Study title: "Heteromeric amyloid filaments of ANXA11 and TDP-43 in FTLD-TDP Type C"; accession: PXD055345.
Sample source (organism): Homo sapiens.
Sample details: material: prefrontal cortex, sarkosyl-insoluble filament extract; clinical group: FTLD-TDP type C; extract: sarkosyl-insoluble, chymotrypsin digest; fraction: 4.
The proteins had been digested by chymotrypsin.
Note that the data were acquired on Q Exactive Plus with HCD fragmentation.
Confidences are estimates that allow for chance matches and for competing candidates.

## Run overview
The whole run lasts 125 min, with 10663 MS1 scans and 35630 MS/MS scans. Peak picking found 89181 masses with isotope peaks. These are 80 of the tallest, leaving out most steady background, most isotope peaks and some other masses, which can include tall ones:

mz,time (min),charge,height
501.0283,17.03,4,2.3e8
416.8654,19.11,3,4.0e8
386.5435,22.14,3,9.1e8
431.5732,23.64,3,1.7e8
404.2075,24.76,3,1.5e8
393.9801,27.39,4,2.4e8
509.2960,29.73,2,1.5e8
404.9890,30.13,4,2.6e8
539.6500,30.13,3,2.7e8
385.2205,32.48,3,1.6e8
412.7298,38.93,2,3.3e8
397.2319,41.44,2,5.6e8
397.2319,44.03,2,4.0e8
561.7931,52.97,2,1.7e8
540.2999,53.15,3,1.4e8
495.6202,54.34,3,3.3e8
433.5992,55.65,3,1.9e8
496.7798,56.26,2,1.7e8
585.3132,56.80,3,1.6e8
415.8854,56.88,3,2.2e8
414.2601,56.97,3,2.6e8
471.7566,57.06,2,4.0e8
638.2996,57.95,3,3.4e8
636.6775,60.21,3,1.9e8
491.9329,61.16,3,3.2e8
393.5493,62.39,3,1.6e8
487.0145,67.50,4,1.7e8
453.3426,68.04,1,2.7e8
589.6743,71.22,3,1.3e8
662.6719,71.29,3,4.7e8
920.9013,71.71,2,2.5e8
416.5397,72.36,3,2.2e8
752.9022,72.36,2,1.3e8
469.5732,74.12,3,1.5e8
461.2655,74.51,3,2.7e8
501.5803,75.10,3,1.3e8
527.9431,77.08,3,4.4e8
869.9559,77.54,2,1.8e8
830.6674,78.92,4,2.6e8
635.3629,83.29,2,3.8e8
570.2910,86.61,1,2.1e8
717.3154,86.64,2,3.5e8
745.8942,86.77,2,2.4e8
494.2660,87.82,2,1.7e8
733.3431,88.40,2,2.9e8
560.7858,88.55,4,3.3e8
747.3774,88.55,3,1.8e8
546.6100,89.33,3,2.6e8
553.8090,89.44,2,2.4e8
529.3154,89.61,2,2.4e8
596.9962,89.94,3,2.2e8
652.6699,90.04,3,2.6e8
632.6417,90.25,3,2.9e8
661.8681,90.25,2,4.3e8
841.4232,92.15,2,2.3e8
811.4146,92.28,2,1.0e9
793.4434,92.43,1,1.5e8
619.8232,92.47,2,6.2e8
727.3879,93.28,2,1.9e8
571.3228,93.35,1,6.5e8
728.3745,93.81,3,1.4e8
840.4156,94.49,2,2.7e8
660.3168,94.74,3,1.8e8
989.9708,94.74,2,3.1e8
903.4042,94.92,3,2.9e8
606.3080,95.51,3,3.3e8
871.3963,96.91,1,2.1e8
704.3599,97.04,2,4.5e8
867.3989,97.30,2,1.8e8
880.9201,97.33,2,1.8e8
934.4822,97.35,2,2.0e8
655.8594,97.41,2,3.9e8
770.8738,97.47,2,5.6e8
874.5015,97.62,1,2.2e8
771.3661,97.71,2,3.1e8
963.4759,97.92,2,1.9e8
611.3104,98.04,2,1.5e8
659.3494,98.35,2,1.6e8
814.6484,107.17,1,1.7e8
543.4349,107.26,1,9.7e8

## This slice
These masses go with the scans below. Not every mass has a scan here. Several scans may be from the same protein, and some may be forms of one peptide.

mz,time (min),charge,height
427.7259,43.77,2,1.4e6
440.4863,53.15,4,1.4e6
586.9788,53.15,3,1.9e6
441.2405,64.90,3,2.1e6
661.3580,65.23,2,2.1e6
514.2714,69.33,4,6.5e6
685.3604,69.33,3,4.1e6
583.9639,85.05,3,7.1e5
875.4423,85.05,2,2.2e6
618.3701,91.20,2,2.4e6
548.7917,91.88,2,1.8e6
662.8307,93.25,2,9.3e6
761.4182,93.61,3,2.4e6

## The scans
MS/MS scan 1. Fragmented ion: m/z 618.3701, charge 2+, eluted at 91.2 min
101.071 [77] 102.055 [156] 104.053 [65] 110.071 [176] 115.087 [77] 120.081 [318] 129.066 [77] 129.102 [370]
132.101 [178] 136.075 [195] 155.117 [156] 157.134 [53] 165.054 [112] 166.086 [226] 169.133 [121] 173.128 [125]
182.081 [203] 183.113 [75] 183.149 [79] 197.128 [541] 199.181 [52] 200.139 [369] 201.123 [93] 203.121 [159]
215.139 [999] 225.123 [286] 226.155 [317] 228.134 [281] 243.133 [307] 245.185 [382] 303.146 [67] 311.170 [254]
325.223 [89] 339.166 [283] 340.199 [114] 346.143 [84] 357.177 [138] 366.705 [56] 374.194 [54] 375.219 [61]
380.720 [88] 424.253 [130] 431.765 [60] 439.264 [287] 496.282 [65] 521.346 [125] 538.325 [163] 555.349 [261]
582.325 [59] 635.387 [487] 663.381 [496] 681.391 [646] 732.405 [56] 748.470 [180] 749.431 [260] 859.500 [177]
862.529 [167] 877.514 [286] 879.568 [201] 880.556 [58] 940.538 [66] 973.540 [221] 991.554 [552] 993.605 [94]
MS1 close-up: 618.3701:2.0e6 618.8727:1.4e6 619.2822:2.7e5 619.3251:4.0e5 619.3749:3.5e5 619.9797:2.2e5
Ion assignments: [(132.10, "y1 +L"), (245.19, "y2 +L"), (555.35, "y5 +PVN"), (879.57, "y8 +PKV"), (993.61, "y9 +N"), (243.13, "b2 +EI"), (357.18, "b3 +N"), (582.33, "b5 +PK"), (681.39, "b6 +V"), (877.51, "b8 +PV"), (439.26, "b8 2+"), (991.55, "b9 +N"), (496.28, "b9 2+"), (538.33, "y5-NH3"), (862.53, "y8-NH3"), (225.12, "b2-H2O"), (339.17, "b3-H2O"), (663.38, "b6-H2O"), (380.72, "b7-H2O 2+"), (859.50, "b8-H2O"), (973.54, "b9-H2O"), (102.06, "a1"), (215.14, "a2"), (169.13, "int. VP-CO"), (197.13, "int. VP"), (200.14, "int. IN-CO"), (226.16, "int. PK"), (228.13, "int. IN"), (311.17, "int. PVN"), (325.22, "int. PKV"), (340.20, "int. NPK"), (424.25, "int. PVNL"), (521.35, "int. PKVPV"), (635.39, "int. PKVPVN")]
Proposed sequence: EINPKVPVNLL 0.99

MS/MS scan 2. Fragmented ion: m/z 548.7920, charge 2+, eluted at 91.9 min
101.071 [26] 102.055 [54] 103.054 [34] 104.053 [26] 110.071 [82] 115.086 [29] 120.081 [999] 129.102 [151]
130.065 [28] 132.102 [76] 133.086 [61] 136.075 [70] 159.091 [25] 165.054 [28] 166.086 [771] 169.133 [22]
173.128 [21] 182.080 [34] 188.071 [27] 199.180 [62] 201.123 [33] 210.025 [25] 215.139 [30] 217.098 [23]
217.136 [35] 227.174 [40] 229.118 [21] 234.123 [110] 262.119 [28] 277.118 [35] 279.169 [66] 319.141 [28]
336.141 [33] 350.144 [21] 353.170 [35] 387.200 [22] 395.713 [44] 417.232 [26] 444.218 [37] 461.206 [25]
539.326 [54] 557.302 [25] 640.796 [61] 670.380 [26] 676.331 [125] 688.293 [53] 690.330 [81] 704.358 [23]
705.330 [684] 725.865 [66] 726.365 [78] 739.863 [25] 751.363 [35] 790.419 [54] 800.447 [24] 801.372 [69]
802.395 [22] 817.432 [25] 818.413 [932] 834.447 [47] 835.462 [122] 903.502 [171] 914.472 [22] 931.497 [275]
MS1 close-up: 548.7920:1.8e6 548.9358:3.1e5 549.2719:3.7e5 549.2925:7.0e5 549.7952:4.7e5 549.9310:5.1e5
Ion assignments: [(166.09, "y1 +F"), (279.17, "y2 +I"), (835.46, "y7"), (262.12, "b2 +NF"), (705.33, "b6"), (353.17, "b6 2+"), (818.41, "b7 +L"), (931.50, "b8 +I"), (914.47, "b8-NH3"), (234.12, "a2"), (790.42, "a7"), (903.50, "a8"), (199.18, "int. LI-CO"), (201.12, "int. DL-CO"), (227.17, "int. LI"), (229.12, "int. DL"), (444.22, "int. TRAD"), (120.08, "immonium F")]
Proposed sequence: NFTRADLIF 0.85

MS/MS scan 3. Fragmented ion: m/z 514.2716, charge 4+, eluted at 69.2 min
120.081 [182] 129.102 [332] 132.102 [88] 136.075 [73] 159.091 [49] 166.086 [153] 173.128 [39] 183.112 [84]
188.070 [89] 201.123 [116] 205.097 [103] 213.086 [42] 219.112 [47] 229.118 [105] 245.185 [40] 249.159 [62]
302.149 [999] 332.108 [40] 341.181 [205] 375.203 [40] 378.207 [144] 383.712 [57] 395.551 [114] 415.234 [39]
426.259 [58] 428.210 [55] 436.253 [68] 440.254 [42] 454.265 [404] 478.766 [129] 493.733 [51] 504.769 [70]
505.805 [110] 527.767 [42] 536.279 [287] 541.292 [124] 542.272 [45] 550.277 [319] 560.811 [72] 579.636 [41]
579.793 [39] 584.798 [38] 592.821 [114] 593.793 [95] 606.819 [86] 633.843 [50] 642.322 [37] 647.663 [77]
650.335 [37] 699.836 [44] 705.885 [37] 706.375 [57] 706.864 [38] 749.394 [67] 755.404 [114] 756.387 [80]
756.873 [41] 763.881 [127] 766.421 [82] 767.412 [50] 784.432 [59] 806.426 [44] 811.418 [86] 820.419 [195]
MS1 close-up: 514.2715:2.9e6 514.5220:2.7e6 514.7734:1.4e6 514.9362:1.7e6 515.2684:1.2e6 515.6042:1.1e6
Ion assignments: [(205.10, "y1 +W"), (302.15, "y2 +P"), (415.23, "y3 +I"), (755.40, "y6 +PDK"), (378.21, "y6 2+"), (647.66, "y17 3+"), (229.12, "b2 +LD"), (550.28, "b10 2+"), (606.82, "b11 2+ +I"), (650.34, "b12 2+ +S"), (820.42, "b15 2+ +PDK"), (811.42, "b15-H2O 2+"), (201.12, "a2"), (332.11, "int. DDT"), (341.18, "int. PDK"), (428.21, "int. SPDK"), (454.27, "int. PDKI"), (159.09, "immonium W")]
Proposed sequence: LDDTAKGRQNISPDKIPW 0.99

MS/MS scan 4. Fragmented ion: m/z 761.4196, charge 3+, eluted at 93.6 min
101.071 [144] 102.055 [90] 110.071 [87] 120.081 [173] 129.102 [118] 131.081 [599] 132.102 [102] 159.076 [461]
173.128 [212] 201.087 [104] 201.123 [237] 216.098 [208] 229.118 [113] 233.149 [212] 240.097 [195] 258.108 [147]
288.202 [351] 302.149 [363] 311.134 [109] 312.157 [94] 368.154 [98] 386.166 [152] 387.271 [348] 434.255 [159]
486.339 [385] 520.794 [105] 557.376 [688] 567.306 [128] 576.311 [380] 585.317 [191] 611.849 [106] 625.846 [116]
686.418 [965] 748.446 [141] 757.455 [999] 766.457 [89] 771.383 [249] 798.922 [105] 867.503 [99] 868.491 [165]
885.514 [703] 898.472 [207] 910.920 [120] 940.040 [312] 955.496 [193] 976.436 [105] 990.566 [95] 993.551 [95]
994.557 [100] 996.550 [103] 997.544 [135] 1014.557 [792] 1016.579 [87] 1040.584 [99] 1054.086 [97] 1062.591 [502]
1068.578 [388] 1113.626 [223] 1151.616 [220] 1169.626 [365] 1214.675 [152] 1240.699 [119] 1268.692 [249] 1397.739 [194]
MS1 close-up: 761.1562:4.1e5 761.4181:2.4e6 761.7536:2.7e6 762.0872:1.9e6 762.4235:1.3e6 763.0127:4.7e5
Ion assignments: [(132.10, "y1 +L"), (288.20, "y2 +R"), (387.27, "y3 +V"), (486.34, "y4 +V"), (557.38, "y5 +A"), (686.42, "y6 +E"), (757.46, "y7 +A"), (885.51, "y8 +Q"), (1014.56, "y9 +E"), (1113.63, "y10 +V"), (1214.68, "y11 +T"), (940.04, "y17 2+"), (990.57, "y18 2+ +T"), (1062.59, "y20 2+ +GS"), (159.08, "b2 +SA"), (216.10, "b3 +G"), (898.47, "b9"), (955.50, "b10 +G"), (1068.58, "b11 +L"), (1169.63, "b12 +T"), (585.32, "b12 2+"), (1268.69, "b13 +V"), (1397.74, "b14 +E"), (798.92, "b16 2+ +QA"), (867.50, "y8-H2O"), (868.49, "y8-NH3"), (434.26, "y8-H2O 2+"), (996.55, "y9-H2O"), (1054.09, "y20-NH3 2+"), (386.17, "b5-H2O"), (1151.62, "b12-H2O"), (576.31, "b12-H2O 2+"), (625.85, "b13-H2O 2+"), (131.08, "a2"), (1040.58, "a11"), (1240.70, "a13"), (173.13, "int. TV-CO"), (201.09, "int. AE"), (201.12, "int. TV"), (229.12, "int. VE"), (240.10, "int. EQ-H2O"), (258.11, "int. EQ"), (101.07, "immonium Q"), (102.06, "immonium E")]
Proposed sequence: SAGSTPRIQGLTVEQAEAVVRL 0.99

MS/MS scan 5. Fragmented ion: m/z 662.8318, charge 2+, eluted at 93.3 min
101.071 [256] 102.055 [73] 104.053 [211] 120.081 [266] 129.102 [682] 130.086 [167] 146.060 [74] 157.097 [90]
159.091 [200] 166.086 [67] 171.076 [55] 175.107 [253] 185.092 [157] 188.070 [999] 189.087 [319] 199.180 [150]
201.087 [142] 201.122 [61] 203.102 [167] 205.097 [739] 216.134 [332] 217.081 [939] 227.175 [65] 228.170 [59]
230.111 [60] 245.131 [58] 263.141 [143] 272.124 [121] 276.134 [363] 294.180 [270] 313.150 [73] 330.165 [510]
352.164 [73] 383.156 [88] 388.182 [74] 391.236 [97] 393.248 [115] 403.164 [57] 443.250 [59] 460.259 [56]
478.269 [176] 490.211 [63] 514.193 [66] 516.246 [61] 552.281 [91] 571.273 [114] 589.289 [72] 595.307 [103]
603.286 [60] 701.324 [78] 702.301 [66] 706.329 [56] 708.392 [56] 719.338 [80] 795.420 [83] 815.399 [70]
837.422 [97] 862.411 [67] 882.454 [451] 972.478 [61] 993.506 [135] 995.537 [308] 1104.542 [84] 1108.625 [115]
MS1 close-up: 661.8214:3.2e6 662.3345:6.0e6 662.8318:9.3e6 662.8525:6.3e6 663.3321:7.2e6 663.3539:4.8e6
Ion assignments: [(263.14, "y2 +ML"), (391.24, "y3 +K"), (478.27, "y4 +S"), (837.42, "y7 +DMI"), (993.51, "y9 +GV"), (203.10, "b2 +TT"), (388.18, "b4 +QG"), (245.13, "y2-H2O"), (460.26, "y4-H2O"), (1104.54, "y10-NH3"), (552.28, "y10-H2O 2+"), (185.09, "b2-H2O"), (313.15, "b3-H2O"), (175.11, "a2"), (101.07, "immonium Q"), (104.05, "immonium M")]
Proposed sequence: TTQGVDMISKML via the M+1 peak 0.90

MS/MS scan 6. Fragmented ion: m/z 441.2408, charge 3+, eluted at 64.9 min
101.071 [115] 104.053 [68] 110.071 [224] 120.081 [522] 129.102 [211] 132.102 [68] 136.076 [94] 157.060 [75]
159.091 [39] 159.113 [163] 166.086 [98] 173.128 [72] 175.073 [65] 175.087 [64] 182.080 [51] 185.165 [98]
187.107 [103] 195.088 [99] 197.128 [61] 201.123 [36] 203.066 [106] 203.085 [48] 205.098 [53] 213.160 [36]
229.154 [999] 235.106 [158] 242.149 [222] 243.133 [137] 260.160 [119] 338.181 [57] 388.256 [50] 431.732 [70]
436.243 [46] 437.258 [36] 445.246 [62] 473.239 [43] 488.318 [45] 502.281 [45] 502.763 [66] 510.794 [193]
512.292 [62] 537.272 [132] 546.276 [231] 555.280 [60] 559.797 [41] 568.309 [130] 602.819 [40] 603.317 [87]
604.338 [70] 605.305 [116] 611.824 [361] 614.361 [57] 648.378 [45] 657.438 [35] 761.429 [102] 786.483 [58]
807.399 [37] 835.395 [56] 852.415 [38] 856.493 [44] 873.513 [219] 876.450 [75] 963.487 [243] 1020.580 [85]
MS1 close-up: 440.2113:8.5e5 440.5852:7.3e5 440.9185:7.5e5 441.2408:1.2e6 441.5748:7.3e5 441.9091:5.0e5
Ion assignments: [(132.10, "y1 +L"), (260.16, "y2 +Q"), (388.26, "y3 +K"), (657.44, "y5 +RI"), (786.48, "y6 +E"), (873.51, "y7 +S"), (437.26, "y7 2+"), (1020.58, "y8 +F"), (510.79, "y8 2+"), (568.31, "y9 2+ +D"), (611.82, "y10 2+ +S"), (187.11, "b2 +VS"), (242.15, "y2-H2O"), (243.13, "y2-NH3"), (856.49, "y7-NH3"), (502.28, "y8-NH3 2+"), (559.80, "y9-NH3 2+"), (602.82, "y10-H2O 2+"), (603.32, "y10-NH3 2+"), (159.11, "a2"), (101.07, "immonium Q"), (120.08, "immonium F")]
Proposed sequence: VSDFSERIKQL 0.99

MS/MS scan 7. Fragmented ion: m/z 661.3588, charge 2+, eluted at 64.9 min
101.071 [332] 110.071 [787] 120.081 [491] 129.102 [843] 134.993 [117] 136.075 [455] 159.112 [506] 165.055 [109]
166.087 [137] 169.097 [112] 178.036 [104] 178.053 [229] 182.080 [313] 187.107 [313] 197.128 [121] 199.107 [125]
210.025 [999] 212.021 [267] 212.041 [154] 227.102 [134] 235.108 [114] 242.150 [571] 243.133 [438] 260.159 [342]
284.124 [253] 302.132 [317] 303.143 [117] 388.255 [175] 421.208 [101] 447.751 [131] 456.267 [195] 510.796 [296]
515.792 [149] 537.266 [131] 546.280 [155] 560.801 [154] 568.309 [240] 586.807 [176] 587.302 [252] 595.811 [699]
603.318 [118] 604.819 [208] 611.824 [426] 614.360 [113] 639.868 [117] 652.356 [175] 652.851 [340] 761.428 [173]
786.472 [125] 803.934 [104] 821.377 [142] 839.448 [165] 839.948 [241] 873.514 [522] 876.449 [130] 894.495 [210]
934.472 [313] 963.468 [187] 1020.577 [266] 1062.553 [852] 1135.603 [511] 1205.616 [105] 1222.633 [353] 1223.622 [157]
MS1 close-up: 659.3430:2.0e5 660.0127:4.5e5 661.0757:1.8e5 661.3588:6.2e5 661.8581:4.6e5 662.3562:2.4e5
The same neutral mass as scan 6, at another charge and at about the same time. Recurring here: scan 6's y2, y3, y6, y7, y8, y8 2+, y9 2+ and y10 2+.
Ion assignments: [(260.16, "y2 +QL"), (388.26, "y3 +K"), (786.47, "y6 +ERI"), (873.51, "y7 +S"), (1020.58, "y8 +F"), (510.80, "y8 2+"), (1135.60, "y9 +D"), (568.31, "y9 2+"), (1222.63, "y10 +S"), (611.82, "y10 2+"), (187.11, "b2 +VS"), (302.13, "b3 +D"), (821.38, "b7"), (934.47, "b8 +I"), (1062.55, "b9 +K"), (595.81, "b10 2+ +Q"), (242.15, "y2-H2O"), (243.13, "y2-NH3"), (1205.62, "y10-NH3"), (603.32, "y10-NH3 2+"), (169.10, "b2-H2O"), (284.12, "b3-H2O"), (586.81, "b10-H2O 2+"), (587.30, "b10-NH3 2+"), (159.11, "a2"), (652.36, "precursor-H2O 2+"), (652.85, "precursor-NH3 2+"), (235.11, "int. FS"), (101.07, "immonium Q"), (120.08, "immonium F")]
Proposed sequence: VSDFSERIKQL 0.99

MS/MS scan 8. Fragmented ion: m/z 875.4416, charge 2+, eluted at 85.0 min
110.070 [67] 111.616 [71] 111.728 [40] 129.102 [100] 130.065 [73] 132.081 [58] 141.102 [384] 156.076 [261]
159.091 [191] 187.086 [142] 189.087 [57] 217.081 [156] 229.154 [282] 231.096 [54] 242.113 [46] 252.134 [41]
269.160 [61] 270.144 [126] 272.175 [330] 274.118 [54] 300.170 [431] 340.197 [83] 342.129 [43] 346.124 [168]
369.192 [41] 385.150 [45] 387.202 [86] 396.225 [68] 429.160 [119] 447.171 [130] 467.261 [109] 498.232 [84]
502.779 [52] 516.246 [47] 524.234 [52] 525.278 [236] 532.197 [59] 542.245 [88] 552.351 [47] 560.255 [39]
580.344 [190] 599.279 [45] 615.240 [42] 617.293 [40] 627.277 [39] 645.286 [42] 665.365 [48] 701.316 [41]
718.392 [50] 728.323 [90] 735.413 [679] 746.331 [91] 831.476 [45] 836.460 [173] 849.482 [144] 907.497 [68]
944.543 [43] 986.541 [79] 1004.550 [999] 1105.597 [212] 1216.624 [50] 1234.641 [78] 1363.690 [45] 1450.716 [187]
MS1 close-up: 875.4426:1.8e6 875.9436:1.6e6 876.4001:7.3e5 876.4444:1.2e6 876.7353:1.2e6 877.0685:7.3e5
Ion assignments: [(156.08, "y1 +H"), (269.16, "y2 +I"), (340.20, "y3 +A"), (525.28, "y5 +GQ"), (735.41, "y7 +PI"), (836.46, "y8 +T"), (907.50, "y9 +A"), (1004.55, "y10 +P"), (502.78, "y10 2+"), (1105.60, "y11 +T"), (1234.64, "y12 +E"), (1363.69, "y13 +E"), (1450.72, "y14 +S"), (300.17, "b2 +LW"), (387.20, "b3 +S"), (516.25, "b4 +E"), (645.29, "b5 +E"), (746.33, "b6 +T"), (718.39, "y7-NH3"), (986.54, "y10-H2O"), (1216.62, "y12-H2O"), (369.19, "b3-H2O"), (498.23, "b4-H2O"), (627.28, "b5-H2O"), (728.32, "b6-H2O"), (272.18, "a2"), (617.29, "a5"), (189.09, "int. SE-CO"), (217.08, "int. SE"), (231.10, "int. ET"), (252.13, "int. TPA-H2O"), (270.14, "int. TPA"), (274.12, "int. WS"), (346.12, "int. SEE"), (396.23, "int. PIGQ"), (447.17, "int. SEET"), (467.26, "int. PIGQA"), (580.34, "int. PIGQAI"), (110.07, "immonium H"), (159.09, "immonium W")]
Proposed sequence: LWSEETPATPIGQAIH 0.99

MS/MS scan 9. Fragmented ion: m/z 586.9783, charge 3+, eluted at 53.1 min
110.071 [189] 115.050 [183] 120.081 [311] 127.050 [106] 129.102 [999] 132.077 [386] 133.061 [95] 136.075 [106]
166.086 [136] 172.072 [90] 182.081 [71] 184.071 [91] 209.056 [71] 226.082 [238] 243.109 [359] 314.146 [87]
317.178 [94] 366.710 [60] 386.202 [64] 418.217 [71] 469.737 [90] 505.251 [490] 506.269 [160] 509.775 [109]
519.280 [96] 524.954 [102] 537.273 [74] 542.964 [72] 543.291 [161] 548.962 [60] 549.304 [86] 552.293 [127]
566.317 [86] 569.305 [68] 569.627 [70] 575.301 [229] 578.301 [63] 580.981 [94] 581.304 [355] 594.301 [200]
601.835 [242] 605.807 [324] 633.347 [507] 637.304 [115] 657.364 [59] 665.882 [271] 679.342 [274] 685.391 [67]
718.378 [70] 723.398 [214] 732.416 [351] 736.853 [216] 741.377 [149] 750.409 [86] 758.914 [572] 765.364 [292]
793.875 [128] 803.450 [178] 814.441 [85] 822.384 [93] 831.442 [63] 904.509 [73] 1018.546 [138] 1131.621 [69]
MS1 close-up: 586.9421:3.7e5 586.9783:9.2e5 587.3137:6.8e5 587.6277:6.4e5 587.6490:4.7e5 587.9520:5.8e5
Ion assignments: [(418.22, "y3 +GRW"), (505.25, "y4 +S"), (633.35, "y5 +K"), (317.18, "y5 2+"), (732.42, "y6 +V"), (366.71, "y6 2+"), (803.45, "y7 +A"), (904.51, "y8 +T"), (1018.55, "y9 +N"), (509.78, "y9 2+"), (1131.62, "y10 +I"), (566.32, "y10 2+"), (601.84, "y11 2+ +A"), (665.88, "y12 2+ +K"), (723.40, "y13 2+ +D"), (758.91, "y14 2+ +A"), (548.96, "y15 3+ +Q"), (243.11, "b2 +NQ"), (314.15, "b3 +A"), (657.36, "y12-NH3 2+"), (750.41, "y14-NH3 2+"), (226.08, "b2-NH3"), (469.74, "b9-H2O 2+"), (580.98, "precursor-H2O 3+"), (581.30, "precursor-NH3 3+"), (386.20, "int. ADKA")]
Proposed sequence: NQADKAINTAVKSGRW 0.99

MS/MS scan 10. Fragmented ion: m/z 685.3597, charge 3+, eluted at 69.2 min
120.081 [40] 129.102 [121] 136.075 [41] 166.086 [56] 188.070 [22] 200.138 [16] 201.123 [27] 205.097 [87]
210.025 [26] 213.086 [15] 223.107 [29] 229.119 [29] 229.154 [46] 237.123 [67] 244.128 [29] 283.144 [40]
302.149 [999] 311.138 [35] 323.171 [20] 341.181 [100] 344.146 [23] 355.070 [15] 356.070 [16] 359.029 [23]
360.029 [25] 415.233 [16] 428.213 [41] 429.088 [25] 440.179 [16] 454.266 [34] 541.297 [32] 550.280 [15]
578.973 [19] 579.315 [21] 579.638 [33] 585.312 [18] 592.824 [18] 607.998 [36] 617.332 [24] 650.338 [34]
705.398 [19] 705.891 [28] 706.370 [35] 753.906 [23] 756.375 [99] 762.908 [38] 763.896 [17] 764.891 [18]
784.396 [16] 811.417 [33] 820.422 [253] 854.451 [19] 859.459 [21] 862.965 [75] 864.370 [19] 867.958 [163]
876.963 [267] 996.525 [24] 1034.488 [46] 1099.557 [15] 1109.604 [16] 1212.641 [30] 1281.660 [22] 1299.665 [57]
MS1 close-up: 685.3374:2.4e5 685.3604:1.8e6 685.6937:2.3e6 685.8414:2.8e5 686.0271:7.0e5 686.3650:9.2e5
Same neutral mass as scan 3, in a different charge state and at about the same time. Recurring here: scan 3's b2, b10 2+, b12 2+, b15 2+, y1, y2 and y3.
Ion assignments: [(205.10, "y1 +W"), (302.15, "y2 +P"), (415.23, "y3 +I"), (705.89, "y12 2+"), (229.12, "b2 +LD"), (344.15, "b3 +D"), (1099.56, "b10"), (550.28, "b10 2+"), (1212.64, "b11 +I"), (1299.67, "b12 +S"), (650.34, "b12 2+"), (756.38, "b14 2+ +PD"), (820.42, "b15 2+ +K"), (876.96, "b16 2+ +I"), (1281.66, "b12-H2O"), (811.42, "b15-H2O 2+"), (867.96, "b16-H2O 2+"), (201.12, "a2"), (200.14, "int. AK"), (213.09, "int. PD"), (244.13, "int. DK"), (341.18, "int. PDK"), (428.21, "int. SPDK"), (454.27, "int. PDKI")]
Proposed sequence: LDDTAKGRQNISPDKIPW 0.99

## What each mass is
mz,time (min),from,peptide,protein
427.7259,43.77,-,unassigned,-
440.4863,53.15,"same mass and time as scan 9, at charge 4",NQADKAINTAVKSGRW,DYNC1H1
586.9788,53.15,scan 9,NQADKAINTAVKSGRW,DYNC1H1
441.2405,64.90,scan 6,VSDFSERIKQL,DYNC1H1
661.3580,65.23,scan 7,VSDFSERIKQL,DYNC1H1
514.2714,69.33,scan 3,LDDTAKGRQNISPDKIPW,DYNC1H1
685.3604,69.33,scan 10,LDDTAKGRQNISPDKIPW,DYNC1H1
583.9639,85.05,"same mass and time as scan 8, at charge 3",LWSEETPATPIGQAIH,DYNC1H1
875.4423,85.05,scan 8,LWSEETPATPIGQAIH,DYNC1H1
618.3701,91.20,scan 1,EINPKVPVNLL,DYNC1H1
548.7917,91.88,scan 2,NFTRADLIF,DYNC1H1
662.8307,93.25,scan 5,TTQGVDMISKML via the M+1 peak,DYNC1H1
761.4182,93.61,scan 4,SAGSTPRIQGLTVEQAEAVVRL,DYNC1H1

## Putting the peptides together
- Scans 1, 2, 3, 4, 5, 6, 7, 8, 9 and 10: 8 peptides of Cytoplasmic dynein 1 heavy chain 1 (DYNC1H1, Q14204). These scans cover residues 3917-3938, 3973-3988, 4078-4093, 4129-4139, 4223-4240, 4333-4344, 4479-4489 and 4612-4620 of its 4646 residues.